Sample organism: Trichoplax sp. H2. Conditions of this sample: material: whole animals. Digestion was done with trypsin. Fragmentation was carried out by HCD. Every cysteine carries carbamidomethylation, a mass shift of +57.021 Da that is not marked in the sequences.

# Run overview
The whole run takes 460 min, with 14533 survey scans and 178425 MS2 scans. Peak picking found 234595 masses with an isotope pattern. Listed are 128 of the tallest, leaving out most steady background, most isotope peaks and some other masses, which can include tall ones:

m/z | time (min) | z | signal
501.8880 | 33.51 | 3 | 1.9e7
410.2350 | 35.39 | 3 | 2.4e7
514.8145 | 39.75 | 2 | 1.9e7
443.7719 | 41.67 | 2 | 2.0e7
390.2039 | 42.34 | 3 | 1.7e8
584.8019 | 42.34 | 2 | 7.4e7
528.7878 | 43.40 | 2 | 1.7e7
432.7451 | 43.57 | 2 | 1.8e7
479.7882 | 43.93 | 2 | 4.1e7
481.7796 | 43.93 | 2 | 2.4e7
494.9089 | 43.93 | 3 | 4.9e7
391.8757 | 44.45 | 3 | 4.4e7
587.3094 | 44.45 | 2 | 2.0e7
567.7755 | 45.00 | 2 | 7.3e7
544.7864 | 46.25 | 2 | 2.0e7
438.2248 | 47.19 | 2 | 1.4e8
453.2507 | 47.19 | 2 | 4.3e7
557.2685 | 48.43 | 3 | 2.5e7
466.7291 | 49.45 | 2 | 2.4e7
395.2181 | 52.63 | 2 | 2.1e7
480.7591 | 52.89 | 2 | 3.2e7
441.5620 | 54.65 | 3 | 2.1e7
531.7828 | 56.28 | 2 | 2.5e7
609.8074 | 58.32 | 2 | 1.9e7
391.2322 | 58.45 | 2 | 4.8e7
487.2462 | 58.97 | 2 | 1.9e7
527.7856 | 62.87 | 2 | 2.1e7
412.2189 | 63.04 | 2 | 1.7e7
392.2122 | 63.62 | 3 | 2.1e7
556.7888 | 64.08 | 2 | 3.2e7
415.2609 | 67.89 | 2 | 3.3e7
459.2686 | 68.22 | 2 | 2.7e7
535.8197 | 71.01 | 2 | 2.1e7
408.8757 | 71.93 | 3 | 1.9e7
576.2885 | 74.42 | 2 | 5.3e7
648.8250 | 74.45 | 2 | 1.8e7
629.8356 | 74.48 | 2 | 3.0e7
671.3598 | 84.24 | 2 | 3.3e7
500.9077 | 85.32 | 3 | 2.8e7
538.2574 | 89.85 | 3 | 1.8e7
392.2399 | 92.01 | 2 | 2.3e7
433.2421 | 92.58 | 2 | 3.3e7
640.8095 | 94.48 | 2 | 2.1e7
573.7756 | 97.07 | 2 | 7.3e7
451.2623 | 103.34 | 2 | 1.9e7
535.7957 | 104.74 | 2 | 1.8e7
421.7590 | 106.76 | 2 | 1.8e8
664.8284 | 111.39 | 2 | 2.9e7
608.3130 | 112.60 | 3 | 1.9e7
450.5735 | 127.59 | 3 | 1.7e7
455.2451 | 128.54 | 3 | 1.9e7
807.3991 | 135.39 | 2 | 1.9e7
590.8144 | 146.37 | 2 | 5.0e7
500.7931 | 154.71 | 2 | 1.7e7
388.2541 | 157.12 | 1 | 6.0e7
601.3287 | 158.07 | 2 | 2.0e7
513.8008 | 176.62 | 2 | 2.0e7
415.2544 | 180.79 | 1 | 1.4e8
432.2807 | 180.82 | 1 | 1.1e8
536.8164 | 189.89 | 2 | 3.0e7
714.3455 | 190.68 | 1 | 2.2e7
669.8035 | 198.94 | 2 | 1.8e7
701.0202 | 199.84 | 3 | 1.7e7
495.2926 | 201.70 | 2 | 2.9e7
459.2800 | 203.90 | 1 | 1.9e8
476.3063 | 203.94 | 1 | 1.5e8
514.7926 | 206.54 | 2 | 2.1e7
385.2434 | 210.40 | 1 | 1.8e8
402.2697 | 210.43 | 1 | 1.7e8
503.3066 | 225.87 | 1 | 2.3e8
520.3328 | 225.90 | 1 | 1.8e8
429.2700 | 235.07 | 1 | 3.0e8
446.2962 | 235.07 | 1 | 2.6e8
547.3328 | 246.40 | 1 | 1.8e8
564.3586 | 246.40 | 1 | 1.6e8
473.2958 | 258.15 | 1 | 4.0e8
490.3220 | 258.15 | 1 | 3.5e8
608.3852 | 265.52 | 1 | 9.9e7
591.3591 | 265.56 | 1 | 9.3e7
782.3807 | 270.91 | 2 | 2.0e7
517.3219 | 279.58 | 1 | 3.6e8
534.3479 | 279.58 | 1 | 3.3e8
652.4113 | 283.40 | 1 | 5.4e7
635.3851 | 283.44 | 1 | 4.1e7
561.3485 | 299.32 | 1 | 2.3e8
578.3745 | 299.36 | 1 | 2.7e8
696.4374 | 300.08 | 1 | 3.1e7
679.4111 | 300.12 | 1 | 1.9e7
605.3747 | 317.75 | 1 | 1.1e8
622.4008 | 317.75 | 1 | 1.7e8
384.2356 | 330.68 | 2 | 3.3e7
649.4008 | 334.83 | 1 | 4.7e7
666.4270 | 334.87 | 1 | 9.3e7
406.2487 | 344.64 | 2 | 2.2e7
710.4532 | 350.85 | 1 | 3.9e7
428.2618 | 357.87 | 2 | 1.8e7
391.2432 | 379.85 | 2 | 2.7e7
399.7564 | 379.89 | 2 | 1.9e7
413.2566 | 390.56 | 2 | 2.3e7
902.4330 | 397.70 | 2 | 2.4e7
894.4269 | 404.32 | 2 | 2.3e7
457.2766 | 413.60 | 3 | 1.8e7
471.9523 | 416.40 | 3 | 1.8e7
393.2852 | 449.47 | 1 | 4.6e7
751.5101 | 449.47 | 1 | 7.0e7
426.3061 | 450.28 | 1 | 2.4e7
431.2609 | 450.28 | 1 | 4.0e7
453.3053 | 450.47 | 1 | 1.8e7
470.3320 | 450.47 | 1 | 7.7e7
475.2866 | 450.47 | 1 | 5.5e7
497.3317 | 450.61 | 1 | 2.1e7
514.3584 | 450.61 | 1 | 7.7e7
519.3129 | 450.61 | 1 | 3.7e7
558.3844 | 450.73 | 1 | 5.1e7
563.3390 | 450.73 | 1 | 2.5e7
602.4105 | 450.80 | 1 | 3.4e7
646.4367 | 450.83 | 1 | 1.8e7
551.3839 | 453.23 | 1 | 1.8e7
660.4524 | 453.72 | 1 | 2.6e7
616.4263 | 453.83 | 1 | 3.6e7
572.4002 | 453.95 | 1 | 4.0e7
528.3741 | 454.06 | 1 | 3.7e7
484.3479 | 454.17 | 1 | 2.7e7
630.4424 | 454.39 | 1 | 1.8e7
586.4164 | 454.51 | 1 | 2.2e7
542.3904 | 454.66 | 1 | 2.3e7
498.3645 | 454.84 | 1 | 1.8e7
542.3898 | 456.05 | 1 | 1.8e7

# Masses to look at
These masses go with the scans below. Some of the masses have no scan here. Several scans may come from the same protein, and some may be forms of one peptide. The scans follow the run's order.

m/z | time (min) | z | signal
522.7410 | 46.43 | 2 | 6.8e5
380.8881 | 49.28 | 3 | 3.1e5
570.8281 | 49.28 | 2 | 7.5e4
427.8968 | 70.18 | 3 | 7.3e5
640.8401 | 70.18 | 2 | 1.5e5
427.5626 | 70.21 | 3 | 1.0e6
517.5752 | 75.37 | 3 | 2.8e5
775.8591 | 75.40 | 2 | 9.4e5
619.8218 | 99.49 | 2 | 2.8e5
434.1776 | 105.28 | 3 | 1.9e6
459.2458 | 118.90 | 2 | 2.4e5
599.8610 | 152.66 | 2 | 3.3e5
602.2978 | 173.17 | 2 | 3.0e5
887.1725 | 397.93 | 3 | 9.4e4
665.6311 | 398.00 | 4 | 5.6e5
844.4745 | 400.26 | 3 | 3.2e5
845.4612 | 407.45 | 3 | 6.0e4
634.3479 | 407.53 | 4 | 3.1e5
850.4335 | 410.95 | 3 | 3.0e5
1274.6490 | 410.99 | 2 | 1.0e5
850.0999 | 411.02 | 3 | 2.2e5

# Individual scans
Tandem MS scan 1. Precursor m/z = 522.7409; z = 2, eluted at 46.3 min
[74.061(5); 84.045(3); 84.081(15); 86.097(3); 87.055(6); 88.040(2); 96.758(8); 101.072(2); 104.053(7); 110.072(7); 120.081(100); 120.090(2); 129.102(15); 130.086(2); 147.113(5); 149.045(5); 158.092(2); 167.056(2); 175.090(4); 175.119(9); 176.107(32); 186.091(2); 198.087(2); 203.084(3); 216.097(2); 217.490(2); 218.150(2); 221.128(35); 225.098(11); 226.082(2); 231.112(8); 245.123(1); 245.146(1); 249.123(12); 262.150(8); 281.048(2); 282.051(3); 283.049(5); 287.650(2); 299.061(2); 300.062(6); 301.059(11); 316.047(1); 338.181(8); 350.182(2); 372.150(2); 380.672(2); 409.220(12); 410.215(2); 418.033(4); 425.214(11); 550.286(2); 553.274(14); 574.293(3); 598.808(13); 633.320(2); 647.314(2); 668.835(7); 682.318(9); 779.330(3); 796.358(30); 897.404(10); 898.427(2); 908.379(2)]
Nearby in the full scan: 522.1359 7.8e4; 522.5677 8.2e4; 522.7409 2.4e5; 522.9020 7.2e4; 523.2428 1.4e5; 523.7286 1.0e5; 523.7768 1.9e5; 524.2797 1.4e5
Explained peaks: {"175.119": "y1 +R", "262.150": "y2 +S", "425.214": "y3 +Y", "553.274": "y4 +Q", "682.318": "y5 +E", "796.358": "y6 +N", "897.404": "y7 +T", "249.123": "b2 +FT", "158.092": "y1-NH3", "245.123": "y2-NH3", "779.330": "y6-NH3", "231.112": "b2-H2O", "221.128": "a2", "198.087": "internal-TN-H2O", "216.097": "internal-TN", "372.150": "internal-NEQ", "74.061": "T immonium", "84.045": "E-H2O immonium", "87.055": "N immonium", "101.072": "Q immonium", "120.081": "F immonium"}
Matches:
- FTNEQYSR - 0.99
Protein: Acetyl-CoA carboxylase (TRIADDRAFT_22916, B3RSH2, Trichoplax adhaerens)

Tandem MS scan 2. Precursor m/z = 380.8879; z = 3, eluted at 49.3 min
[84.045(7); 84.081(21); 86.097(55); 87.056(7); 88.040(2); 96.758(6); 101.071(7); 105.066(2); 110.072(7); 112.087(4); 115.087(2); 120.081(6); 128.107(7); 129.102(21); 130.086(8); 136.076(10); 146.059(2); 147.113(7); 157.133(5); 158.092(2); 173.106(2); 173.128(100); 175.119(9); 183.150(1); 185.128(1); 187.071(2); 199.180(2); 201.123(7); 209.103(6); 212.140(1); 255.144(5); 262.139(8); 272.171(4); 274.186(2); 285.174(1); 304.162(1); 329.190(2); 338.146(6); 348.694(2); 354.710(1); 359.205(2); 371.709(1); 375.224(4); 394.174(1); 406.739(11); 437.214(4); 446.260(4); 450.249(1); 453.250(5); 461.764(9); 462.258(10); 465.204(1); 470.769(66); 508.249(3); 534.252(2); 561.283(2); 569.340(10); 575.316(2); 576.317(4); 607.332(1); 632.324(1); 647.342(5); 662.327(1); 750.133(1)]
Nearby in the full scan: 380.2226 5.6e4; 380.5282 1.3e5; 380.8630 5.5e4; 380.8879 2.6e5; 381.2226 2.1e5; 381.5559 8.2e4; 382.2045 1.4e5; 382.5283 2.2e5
Explained peaks: {"175.119": "y1 +R", "272.171": "y2 +P", "359.205": "y3 +S", "569.340": "y5 +PI", "285.174": "y5^2", "406.739": "y7^2 +SR", "470.769": "y8^2 +Q", "201.123": "b2 +SI", "158.092": "y1-NH3", "255.144": "y2-NH3", "354.710": "y6-NH3^2", "461.764": "y8-H2O^2", "462.258": "y8-NH3^2", "173.128": "a2", "84.045": "Q-NH3 immonium", "86.097": "L/I immonium", "101.071": "Q immonium", "112.087": "R-NH3 immonium"}
Matches:
- SIQSRPISPR - 0.99
Protein: UDP-glucuronosyltransferase (TRIADDRAFT_13360, B3RST3, Trichoplax adhaerens)

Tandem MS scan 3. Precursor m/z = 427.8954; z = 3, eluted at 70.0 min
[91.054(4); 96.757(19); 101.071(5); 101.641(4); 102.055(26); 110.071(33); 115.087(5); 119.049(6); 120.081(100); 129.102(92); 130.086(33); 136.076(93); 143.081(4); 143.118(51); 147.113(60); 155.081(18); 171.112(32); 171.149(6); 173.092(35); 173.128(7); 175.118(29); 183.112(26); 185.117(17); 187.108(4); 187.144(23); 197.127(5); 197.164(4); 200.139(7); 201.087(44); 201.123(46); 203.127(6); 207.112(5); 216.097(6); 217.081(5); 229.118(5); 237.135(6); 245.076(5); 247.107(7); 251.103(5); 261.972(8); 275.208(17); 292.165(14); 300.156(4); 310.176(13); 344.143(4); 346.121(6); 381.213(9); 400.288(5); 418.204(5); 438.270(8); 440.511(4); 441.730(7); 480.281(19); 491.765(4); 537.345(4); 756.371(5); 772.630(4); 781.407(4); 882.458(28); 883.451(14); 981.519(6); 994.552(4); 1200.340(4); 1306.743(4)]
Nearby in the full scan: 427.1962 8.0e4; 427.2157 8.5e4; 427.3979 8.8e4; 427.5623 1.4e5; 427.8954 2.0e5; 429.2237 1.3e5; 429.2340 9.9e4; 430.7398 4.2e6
Explained peaks: {"147.113": "y1 +K", "275.208": "y2 +K", "438.270": "y3 +Y", "537.345": "y4 +V", "781.407": "y6 +DE", "882.458": "y7 +T", "441.730": "y7^2", "981.519": "y8 +V", "171.112": "b2 +VA", "300.156": "b3 +E", "129.102": "y1-H2O", "130.086": "y1-NH3", "381.213": "b4-H2O", "143.118": "a2", "344.143": "internal-DEV", "346.121": "internal-TDE", "102.055": "E immonium", "136.076": "Y immonium"}
Matches:
- VAEVTDEVYKK picked at isotope +1 - 0.99
Protein: Acetyl-CoA carboxylase (TRIADDRAFT_22916, B3RSH2, Trichoplax adhaerens)

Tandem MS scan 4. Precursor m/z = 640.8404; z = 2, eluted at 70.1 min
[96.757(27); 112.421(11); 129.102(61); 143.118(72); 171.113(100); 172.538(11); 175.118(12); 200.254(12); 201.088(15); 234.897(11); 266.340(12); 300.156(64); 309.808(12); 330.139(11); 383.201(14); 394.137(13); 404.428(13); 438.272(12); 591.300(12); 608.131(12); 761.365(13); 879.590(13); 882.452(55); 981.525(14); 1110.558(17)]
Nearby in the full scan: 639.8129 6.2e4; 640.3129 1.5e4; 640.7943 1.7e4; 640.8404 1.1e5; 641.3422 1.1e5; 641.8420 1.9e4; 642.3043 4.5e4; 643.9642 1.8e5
Explained peaks: {"438.272": "y3 +YKK", "882.452": "y7", "981.525": "y8 +V", "1110.558": "y9 +E", "591.300": "y10^2 +A", "171.113": "b2 +VA", "300.156": "b3 +E", "129.102": "y1-H2O", "143.118": "a2", "201.088": "internal-AE"}
Matches:
- VAEVTDEVYKK - 0.99
Protein: Acetyl-CoA carboxylase (TRIADDRAFT_22916, B3RSH2, Trichoplax adhaerens)

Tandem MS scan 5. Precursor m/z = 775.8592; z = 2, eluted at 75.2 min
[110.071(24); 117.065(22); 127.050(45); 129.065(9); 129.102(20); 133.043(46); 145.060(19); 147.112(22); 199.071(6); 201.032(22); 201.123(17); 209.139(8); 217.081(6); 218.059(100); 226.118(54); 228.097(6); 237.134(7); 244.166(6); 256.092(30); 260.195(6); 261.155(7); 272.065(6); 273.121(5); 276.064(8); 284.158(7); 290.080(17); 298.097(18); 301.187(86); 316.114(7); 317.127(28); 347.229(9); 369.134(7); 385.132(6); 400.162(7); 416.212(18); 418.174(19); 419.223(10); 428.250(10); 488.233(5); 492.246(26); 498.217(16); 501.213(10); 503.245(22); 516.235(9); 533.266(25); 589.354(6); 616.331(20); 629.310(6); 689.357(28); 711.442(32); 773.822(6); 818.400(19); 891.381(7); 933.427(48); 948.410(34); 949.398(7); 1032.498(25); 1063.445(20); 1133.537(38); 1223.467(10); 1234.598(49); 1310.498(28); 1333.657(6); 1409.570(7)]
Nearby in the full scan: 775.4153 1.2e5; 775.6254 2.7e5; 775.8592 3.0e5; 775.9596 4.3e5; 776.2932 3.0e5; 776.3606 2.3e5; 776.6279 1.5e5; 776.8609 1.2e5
Explained peaks: {"147.112": "y1 +K", "261.155": "y2 +N", "419.223": "y4 +SA", "533.266": "y5 +N", "689.357": "y7 +GV", "818.400": "y8 +E", "933.427": "y9 +D", "1032.498": "y10 +V", "1133.537": "y11 +T", "1234.598": "y12 +T", "1333.657": "y13 +V", "218.059": "b2 +GC", "317.127": "b3 +V", "418.174": "b4 +T", "129.102": "y1-H2O", "516.235": "y5-NH3", "400.162": "b4-H2O", "501.213": "b5-H2O", "273.121": "internal-NSA", "133.043": "C(cam) immonium"}
Matches:
- GCVTTVDEGVNSANK - 0.99
Protein: Acetyl-CoA carboxylase (TRIADDRAFT_22916, B3RSH2, Trichoplax adhaerens)

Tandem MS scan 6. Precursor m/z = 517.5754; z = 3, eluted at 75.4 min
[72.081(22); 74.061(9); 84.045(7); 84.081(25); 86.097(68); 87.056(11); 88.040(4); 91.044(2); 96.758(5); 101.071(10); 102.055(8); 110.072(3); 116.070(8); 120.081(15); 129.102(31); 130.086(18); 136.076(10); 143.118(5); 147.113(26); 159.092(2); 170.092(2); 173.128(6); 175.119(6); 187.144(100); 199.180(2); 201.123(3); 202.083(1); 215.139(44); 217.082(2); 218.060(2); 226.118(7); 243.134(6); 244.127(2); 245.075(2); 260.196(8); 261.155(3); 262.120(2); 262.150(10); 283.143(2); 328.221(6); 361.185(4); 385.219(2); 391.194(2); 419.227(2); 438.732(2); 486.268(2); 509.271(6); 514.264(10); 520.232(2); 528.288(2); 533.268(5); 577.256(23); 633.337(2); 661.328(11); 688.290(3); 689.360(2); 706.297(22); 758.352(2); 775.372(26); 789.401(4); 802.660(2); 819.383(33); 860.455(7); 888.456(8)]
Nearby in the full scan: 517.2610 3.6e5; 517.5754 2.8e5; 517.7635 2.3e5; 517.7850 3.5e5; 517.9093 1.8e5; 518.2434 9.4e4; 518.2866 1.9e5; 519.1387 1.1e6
The same neutral mass as scan 5, in a different charge state and at about the same time. The peaks in common include scan 5's b2, y1, y2, y4, y5 and y7.
Explained peaks: {"147.113": "y1 +K", "74.061": "y1^2", "261.155": "y2 +N", "419.227": "y4 +SA", "533.268": "y5 +N", "689.360": "y7 +GV", "218.060": "b2 +GC", "129.102": "y1-H2O", "130.086": "y1-NH3", "244.127": "y2-NH3", "72.081": "V immonium", "84.045": "E-H2O immonium", "84.081": "K-NH3 immonium", "87.056": "N immonium", "88.040": "D immonium", "102.055": "E immonium"}
Matches:
- GCVTTVDEGVNSANK - 0.90
Protein: Acetyl-CoA carboxylase (TRIADDRAFT_22916, B3RSH2, Trichoplax adhaerens)
Another precursor seems to contribute: TLLEGEESR [z=2] - y1 175.119, b2 215.139, y2 262.150, b3 328.221, y3 391.194, y5 577.256, y6 706.297, y7 819.383

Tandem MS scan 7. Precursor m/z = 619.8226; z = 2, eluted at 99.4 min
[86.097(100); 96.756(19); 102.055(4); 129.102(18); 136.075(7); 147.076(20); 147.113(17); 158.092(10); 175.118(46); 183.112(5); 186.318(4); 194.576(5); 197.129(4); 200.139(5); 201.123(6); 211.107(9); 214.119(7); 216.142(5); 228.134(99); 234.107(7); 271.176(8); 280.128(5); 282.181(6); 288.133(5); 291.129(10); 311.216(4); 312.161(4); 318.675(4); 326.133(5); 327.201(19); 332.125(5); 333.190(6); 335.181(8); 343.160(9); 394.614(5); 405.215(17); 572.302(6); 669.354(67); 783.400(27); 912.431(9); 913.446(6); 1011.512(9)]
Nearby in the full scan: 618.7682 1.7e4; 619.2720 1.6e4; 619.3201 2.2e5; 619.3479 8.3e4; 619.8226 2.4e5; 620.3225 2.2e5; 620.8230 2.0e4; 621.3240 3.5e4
Explained peaks: {"147.113": "y1 +K", "572.302": "y5", "669.354": "y6 +P", "335.181": "y6^2", "783.400": "y7 +N", "912.431": "y8 +E", "1011.512": "y9 +V", "228.134": "b2 +LN", "327.201": "b3 +V", "129.102": "y1-H2O", "211.107": "b2-NH3", "200.139": "a2", "214.119": "internal-NV", "343.160": "internal-NVE", "86.097": "L/I immonium", "102.055": "E immonium"}
Matches:
- LNVENPPDNVK - 0.99
Protein: a variant or close relative of UDP-glucuronosyltransferase (TRIADDRAFT_13360, B3RST3, Trichoplax adhaerens)

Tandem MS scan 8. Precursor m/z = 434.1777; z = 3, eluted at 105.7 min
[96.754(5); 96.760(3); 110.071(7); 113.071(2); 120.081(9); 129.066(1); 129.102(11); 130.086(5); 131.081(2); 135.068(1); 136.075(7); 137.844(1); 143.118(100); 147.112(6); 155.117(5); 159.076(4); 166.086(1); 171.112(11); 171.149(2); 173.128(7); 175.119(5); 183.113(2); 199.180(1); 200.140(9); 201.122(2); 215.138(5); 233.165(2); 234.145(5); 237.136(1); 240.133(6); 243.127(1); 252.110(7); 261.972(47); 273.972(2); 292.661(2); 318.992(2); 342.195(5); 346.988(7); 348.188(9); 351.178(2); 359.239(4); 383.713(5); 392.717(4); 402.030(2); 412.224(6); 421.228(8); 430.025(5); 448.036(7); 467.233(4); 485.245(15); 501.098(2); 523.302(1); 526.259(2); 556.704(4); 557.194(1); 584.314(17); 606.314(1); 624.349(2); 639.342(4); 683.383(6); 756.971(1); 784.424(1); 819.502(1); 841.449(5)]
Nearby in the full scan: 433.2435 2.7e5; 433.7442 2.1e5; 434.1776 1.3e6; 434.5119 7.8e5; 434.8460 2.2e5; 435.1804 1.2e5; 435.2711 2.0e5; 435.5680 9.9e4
Explained peaks: -
Matches: unknown

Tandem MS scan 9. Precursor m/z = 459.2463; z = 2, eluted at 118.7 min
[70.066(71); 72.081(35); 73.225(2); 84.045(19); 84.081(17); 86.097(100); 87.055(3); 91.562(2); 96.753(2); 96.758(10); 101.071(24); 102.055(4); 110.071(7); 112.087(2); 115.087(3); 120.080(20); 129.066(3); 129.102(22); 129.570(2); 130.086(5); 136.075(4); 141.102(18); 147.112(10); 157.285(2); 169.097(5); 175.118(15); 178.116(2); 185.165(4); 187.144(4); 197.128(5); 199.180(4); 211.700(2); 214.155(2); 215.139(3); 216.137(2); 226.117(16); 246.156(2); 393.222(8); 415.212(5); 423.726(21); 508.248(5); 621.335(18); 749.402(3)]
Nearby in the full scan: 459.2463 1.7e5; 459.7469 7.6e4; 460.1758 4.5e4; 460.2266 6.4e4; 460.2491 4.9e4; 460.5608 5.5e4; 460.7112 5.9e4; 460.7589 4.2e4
Explained peaks: {"175.118": "y1 +R", "246.156": "y2 +A", "393.222": "y3 +F", "508.248": "y4 +D", "621.335": "y5 +I", "423.726": "y7^2 +PQ", "169.097": "b2 +AP", "415.212": "y7-NH3^2", "141.102": "a2", "226.117": "internal-PQ", "70.066": "P immonium", "84.045": "Q-NH3 immonium", "86.097": "L/I immonium", "101.071": "Q immonium", "112.087": "R-NH3 immonium", "120.080": "F immonium"}
Matches:
- APQIDFAR - 0.99
Protein: Uncharacterized protein (TRIADDRAFT_12696, B3S5W1, Trichoplax adhaerens)

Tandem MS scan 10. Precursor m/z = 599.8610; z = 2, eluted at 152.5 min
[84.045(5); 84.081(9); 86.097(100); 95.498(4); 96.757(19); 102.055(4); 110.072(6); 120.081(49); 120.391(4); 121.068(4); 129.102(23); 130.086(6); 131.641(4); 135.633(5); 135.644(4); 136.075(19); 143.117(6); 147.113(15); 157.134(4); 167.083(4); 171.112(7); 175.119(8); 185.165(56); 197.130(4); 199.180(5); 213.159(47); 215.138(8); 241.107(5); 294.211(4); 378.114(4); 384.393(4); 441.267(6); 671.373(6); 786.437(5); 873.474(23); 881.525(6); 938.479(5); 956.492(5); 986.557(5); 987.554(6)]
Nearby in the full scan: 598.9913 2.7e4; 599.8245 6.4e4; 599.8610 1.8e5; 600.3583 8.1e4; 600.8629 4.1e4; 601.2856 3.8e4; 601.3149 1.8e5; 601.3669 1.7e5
Explained peaks: {"147.113": "y1 +K", "786.437": "y8", "873.474": "y9 +S", "986.557": "y10 +I", "213.159": "b2 +VL", "129.102": "y1-H2O", "130.086": "y1-NH3", "185.165": "a2", "143.117": "internal-GI-CO", "171.112": "internal-GI", "84.081": "K-NH3 immonium", "86.097": "L/I immonium", "987.554": "y10+i"}
Matches:
- VLISNNGIAAVK - 0.90
Protein: Acetyl-CoA carboxylase (TRIADDRAFT_22916, B3RSH2, Trichoplax adhaerens)

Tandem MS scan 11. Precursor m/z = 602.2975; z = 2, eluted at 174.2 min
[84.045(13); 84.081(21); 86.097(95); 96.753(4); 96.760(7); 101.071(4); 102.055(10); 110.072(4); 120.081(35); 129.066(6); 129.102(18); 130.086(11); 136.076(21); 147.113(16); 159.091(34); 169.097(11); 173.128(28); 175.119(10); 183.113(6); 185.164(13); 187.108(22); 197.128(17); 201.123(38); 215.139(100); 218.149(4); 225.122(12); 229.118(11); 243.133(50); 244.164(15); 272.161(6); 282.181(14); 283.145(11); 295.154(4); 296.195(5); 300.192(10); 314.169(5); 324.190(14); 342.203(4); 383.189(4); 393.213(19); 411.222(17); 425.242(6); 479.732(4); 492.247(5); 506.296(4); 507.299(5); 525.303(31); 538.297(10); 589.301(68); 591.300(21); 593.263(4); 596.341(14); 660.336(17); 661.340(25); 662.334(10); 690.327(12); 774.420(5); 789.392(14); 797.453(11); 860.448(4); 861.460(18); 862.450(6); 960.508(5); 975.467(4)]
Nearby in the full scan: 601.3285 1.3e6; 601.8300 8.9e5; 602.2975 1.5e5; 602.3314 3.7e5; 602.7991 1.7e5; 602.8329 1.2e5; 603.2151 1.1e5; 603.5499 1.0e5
Explained peaks: {"147.113": "y1 +K", "218.149": "y2 +A", "690.327": "y6", "789.392": "y7 +V", "975.467": "y8 +W", "229.118": "b2 +ID", "129.102": "y1-H2O", "130.086": "y1-NH3", "300.192": "y3-NH3", "479.732": "y8-NH3^2", "201.123": "a2", "84.045": "E-H2O immonium", "84.081": "K-NH3 immonium", "86.097": "L/I immonium", "102.055": "E immonium", "159.091": "W immonium"}
Matches:
- IDWVEEDVAK - 0.98
Protein: Acetyl-CoA carboxylase (TRIADDRAFT_22916, B3RSH2, Trichoplax adhaerens)
Another precursor seems to contribute: EIVSLAPPTM(+15.99)K [z=2] - b2 243.133, b3 342.203, y4 492.247, y5 589.301, y6 660.336, y8 860.448

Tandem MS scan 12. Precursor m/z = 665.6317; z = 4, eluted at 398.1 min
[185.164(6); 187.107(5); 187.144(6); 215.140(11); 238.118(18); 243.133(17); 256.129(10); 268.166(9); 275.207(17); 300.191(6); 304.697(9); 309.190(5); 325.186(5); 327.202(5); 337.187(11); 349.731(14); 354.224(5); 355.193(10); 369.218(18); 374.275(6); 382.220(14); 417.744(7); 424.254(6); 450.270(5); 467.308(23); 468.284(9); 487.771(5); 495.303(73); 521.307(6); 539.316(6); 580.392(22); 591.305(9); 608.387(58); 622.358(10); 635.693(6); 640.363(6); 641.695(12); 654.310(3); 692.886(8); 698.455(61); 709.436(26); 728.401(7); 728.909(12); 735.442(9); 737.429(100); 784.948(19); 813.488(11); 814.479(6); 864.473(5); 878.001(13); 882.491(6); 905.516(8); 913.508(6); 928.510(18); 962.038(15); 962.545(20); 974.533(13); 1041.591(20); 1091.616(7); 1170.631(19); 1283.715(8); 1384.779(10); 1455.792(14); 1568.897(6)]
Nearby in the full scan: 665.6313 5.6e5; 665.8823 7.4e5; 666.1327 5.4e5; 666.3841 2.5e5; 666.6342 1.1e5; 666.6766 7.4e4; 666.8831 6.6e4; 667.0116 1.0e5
Explained peaks: {"275.207": "y2 +KK", "374.275": "y3 +V", "698.455": "y6 +PNL", "349.731": "y6^2", "813.488": "y7 +D", "928.510": "y8 +D", "1041.591": "y9 +L", "1170.631": "y10 +E", "1283.715": "y11 +L", "1384.779": "y12 +T", "692.886": "y12^2", "1455.792": "y13 +A", "728.401": "y13^2", "1568.897": "y14 +L", "784.948": "y14^2", "878.001": "y16^2 +SV", "913.508": "y17^2 +A", "962.038": "y18^2 +P", "641.695": "y18^3", "382.220": "b4", "495.303": "b5 +I", "608.387": "b6 +L", "304.697": "b6^2", "737.429": "b7 +E", "369.218": "b7^2", "417.744": "b8^2 +P", "905.516": "b9 +A", "1091.616": "b11 +SV", "974.533": "b10-H2O", "487.771": "b10-H2O^2", "354.224": "a4", "467.308": "a5", "580.392": "a6", "709.436": "a7", "187.107": "internal-SV", "187.144": "internal-TL-CO", "215.140": "internal-TL", "238.118": "internal-PAS-H2O", "243.133": "internal-LE", "256.129": "internal-PAS", "300.191": "internal-SVL", "325.186": "internal-PNL", "327.202": "internal-NLV", "424.254": "internal-PNLV", "468.284": "internal-PASVL", "539.316": "internal-PASVLA", "728.909": "y13^2+i", "962.545": "y18^2+i"}
Matches:
- RPGAILEPASVLATLELDDPNLVKK - 0.99
Protein: Acetyl-CoA carboxylase (TRIADDRAFT_22916, B3RSH2, Trichoplax adhaerens)

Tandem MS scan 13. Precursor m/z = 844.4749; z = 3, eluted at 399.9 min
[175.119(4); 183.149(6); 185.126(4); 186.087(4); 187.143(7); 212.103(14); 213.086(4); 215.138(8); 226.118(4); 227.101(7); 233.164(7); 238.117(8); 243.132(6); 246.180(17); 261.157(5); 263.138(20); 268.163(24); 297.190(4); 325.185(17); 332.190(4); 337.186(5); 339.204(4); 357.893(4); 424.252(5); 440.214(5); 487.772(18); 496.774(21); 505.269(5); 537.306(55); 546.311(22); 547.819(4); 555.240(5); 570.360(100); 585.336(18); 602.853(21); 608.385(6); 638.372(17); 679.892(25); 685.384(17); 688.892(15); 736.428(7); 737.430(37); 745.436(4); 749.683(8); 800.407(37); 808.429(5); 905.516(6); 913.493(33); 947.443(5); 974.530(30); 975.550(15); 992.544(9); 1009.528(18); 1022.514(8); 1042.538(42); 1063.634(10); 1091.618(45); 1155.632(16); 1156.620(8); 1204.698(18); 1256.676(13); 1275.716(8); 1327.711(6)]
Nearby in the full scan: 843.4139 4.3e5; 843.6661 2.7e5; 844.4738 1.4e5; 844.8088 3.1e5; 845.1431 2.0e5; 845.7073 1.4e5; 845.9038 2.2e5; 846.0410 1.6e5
Relative to scan 12, this peptide measures about 128.09 Da lighter. Recurring here: that scan's b6, b7, b9 and b11. Shifted by that mass: that scan's y3 to 246.180 (y2 here), y6 to 570.360 (y5 here), y7 to 685.384 (y6 here), y8 to 800.407 (y7 here), y9 to 913.493 (y8 here).
Explained peaks: {"246.180": "y2 +VK", "570.360": "y5 +PNL", "685.384": "y6 +D", "800.407": "y7 +D", "913.493": "y8 +L", "1042.538": "y9 +E", "1155.632": "y10 +L", "1256.676": "y11 +T", "1327.711": "y12 +A", "608.385": "b6", "737.430": "b7 +E", "905.516": "b9 +PA", "992.544": "b10 +S", "496.774": "b10^2", "1091.618": "b11 +V", "546.311": "b11^2", "1204.698": "b12 +L", "602.853": "b12^2", "638.372": "b13^2 +A", "688.892": "b14^2 +T", "745.436": "b15^2 +L", "974.530": "b10-H2O", "487.772": "b10-H2O^2", "537.306": "b11-H2O^2", "679.892": "b14-H2O^2", "736.428": "b15-H2O^2", "185.126": "internal-AI", "187.143": "internal-TL-CO", "212.103": "internal-PN", "213.086": "internal-DP", "215.138": "internal-TL", "226.118": "internal-PGA", "227.101": "internal-EP", "243.132": "internal-LE", "325.185": "internal-PNL", "339.204": "internal-PGAI", "424.252": "internal-PNLV", "440.214": "internal-DPNL"}
Matches:
- RPGAILEPASVLATLELDDPNLVK - 0.99
Protein: Acetyl-CoA carboxylase (TRIADDRAFT_22916, B3RSH2, Trichoplax adhaerens)

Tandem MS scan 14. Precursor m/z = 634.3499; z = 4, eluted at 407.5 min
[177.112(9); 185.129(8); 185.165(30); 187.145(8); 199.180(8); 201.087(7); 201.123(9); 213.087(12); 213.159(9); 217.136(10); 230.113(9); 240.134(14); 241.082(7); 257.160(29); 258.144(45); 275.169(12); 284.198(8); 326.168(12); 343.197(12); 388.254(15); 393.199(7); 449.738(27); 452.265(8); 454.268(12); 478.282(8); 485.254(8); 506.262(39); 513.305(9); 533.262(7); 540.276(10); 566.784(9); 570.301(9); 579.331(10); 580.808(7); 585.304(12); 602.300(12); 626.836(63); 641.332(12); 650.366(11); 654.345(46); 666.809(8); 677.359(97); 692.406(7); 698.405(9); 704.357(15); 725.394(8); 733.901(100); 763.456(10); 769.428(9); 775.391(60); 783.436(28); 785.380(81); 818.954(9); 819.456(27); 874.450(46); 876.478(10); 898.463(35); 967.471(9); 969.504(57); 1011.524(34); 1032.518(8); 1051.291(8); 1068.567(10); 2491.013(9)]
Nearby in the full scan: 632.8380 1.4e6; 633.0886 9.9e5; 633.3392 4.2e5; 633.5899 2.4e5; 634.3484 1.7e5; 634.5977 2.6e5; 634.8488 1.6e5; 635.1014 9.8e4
Explained peaks: {"275.169": "y2 +QK", "388.254": "y3 +I", "704.357": "y6 +SND", "775.391": "y7 +A", "874.450": "y8 +V", "1011.524": "y9 +H", "506.262": "y9^2", "626.836": "y12^2 +GAL", "677.359": "y13^2 +T", "733.901": "y14^2 +I", "783.436": "y15^2 +V", "818.954": "y16^2 +A", "201.087": "b2 +AE", "654.345": "b6", "785.380": "b7 +M", "393.199": "b7^2", "898.463": "b8 +L", "449.738": "b8^2", "969.504": "b9 +A", "485.254": "b9^2", "1068.567": "b10 +V", "257.160": "y2-H2O", "258.144": "y2-NH3", "725.394": "y14-NH3^2", "185.129": "internal-LA", "185.165": "internal-VI-CO", "213.087": "internal-PD", "213.159": "internal-VI", "230.113": "internal-TGA", "284.198": "internal-LAV", "326.168": "internal-PDI", "343.197": "internal-ITGA", "454.268": "internal-KPDI", "641.332": "internal-PDIMLA"}
Matches:
- AEKPDIMLAVITGALHVASNDIQK - 0.90
Protein: Acetyl-CoA carboxylase (TRIADDRAFT_22916, B3RSH2, Trichoplax adhaerens)

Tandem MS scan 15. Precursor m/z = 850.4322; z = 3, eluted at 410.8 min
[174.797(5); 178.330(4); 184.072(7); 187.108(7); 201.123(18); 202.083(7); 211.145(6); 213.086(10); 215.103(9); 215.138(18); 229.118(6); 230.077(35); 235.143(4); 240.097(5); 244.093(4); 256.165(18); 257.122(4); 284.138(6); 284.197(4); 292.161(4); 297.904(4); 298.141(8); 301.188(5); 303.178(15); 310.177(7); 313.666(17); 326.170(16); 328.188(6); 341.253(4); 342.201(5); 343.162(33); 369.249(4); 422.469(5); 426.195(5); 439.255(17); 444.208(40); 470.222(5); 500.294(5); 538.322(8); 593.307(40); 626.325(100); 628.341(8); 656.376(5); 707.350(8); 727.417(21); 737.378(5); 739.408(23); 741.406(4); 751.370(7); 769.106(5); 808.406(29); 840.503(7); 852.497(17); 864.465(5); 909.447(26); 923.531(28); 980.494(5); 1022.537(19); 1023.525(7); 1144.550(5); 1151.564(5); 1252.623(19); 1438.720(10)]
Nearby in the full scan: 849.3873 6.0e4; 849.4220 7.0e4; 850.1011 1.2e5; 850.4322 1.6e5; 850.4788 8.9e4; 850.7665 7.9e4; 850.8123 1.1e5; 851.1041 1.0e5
Explained peaks: {"310.177": "y2 +YK", "593.307": "y4 +PW", "707.350": "y5 +N", "808.406": "y6 +T", "909.447": "y7 +T", "1022.537": "y8 +I", "1151.564": "y9 +E", "1252.623": "y10 +T", "1438.720": "y12 +SV", "230.077": "b2 +ND", "343.162": "b3 +L", "444.208": "b4 +T", "426.195": "b4-H2O", "751.370": "b7-H2O", "202.083": "a2", "326.170": "internal-PDI", "342.201": "internal-DII", "439.255": "internal-PDII", "538.322": "internal-PDIIV"}
Matches:
- NDLTPDIIVESVTEITTNPWYK picked at isotope +1 - 0.99
Protein: UDP-glucuronosyltransferase (TRIADDRAFT_13360, B3RST3, Trichoplax adhaerens)

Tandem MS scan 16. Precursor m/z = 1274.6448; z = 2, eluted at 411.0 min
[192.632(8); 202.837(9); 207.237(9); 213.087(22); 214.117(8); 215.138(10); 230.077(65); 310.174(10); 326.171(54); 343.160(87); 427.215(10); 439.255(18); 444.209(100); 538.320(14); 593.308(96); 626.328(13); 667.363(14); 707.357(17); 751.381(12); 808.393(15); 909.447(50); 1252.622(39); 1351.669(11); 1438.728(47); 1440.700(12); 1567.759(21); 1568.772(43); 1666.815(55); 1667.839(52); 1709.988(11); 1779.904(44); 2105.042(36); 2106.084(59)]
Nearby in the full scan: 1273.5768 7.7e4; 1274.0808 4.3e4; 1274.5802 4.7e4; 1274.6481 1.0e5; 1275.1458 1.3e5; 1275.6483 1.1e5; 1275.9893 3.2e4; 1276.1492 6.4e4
Explained peaks: {"310.174": "y2 +YK", "593.308": "y4 +PW", "707.357": "y5 +N", "808.393": "y6 +T", "909.447": "y7 +T", "1252.622": "y10 +TEI", "1351.669": "y11 +V", "1438.728": "y12 +S", "1567.759": "y13 +E", "1666.815": "y14 +V", "1779.904": "y15 +I", "2105.042": "y18 +PDI", "230.077": "b2 +ND", "343.160": "b3 +L", "444.209": "b4 +T", "213.087": "internal-PD", "215.138": "internal-LT", "326.171": "internal-PDI", "427.215": "internal-DLTP", "439.255": "internal-PDII", "538.320": "internal-PDIIV", "667.363": "internal-PDIIVE"}
Matches:
- NDLTPDIIVESVTEITTNPWYK - 0.99
Protein: UDP-glucuronosyltransferase (TRIADDRAFT_13360, B3RST3, Trichoplax adhaerens)

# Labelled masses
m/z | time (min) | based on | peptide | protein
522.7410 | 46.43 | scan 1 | FTNEQYSR | Acetyl-CoA carboxylase (B3RSH2)
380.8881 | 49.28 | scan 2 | SIQSRPISPR | UDP-glucuronosyltransferase (B3RST3)
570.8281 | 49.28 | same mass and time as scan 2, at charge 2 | SIQSRPISPR | UDP-glucuronosyltransferase (B3RST3)
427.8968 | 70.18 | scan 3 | VAEVTDEVYKK picked at isotope +1 | Acetyl-CoA carboxylase (B3RSH2)
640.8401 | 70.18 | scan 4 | VAEVTDEVYKK | Acetyl-CoA carboxylase (B3RSH2)
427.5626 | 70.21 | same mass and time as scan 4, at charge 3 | VAEVTDEVYKK | Acetyl-CoA carboxylase (B3RSH2)
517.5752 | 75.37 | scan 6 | GCVTTVDEGVNSANK | Acetyl-CoA carboxylase (B3RSH2)
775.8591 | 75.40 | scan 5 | GCVTTVDEGVNSANK | Acetyl-CoA carboxylase (B3RSH2)
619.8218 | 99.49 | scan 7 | LNVENPPDNVK | a variant or close relative of UDP-glucuronosyltransferase (B3RST3)
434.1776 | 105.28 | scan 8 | not assigned | -
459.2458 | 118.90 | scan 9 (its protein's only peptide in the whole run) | APQIDFAR | Uncharacterized protein (B3S5W1) (rests on one peptide)
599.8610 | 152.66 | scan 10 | VLISNNGIAAVK | Acetyl-CoA carboxylase (B3RSH2)
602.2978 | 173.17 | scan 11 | IDWVEEDVAK | Acetyl-CoA carboxylase (B3RSH2)
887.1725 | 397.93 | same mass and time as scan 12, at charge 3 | RPGAILEPASVLATLELDDPNLVKK | Acetyl-CoA carboxylase (B3RSH2)
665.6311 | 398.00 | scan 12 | RPGAILEPASVLATLELDDPNLVKK | Acetyl-CoA carboxylase (B3RSH2)
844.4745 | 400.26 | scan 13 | RPGAILEPASVLATLELDDPNLVK | Acetyl-CoA carboxylase (B3RSH2)
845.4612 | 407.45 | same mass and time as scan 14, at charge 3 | AEKPDIMLAVITGALHVASNDIQK | Acetyl-CoA carboxylase (B3RSH2)
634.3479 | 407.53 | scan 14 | AEKPDIMLAVITGALHVASNDIQK | Acetyl-CoA carboxylase (B3RSH2)
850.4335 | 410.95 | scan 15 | NDLTPDIIVESVTEITTNPWYK picked at isotope +1 | UDP-glucuronosyltransferase (B3RST3)
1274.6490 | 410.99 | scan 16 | NDLTPDIIVESVTEITTNPWYK | UDP-glucuronosyltransferase (B3RST3)
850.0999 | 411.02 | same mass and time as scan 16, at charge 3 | NDLTPDIIVESVTEITTNPWYK | UDP-glucuronosyltransferase (B3RST3)

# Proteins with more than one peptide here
- Scans 1, 3, 4, 5, 6, 10, 11, 12, 13 and 14: 8 peptides of Acetyl-CoA carboxylase (TRIADDRAFT_22916, B3RSH2, Trichoplax adhaerens). These scans cover residues 20-31, 167-176, 179-204, 524-547, 716-740 and 748-755 of its 2119 residues.
- Scans 2, 7, 15 and 16: 3 peptides of UDP-glucuronosyltransferase (TRIADDRAFT_13360, B3RST3, Trichoplax adhaerens) or of its close relatives.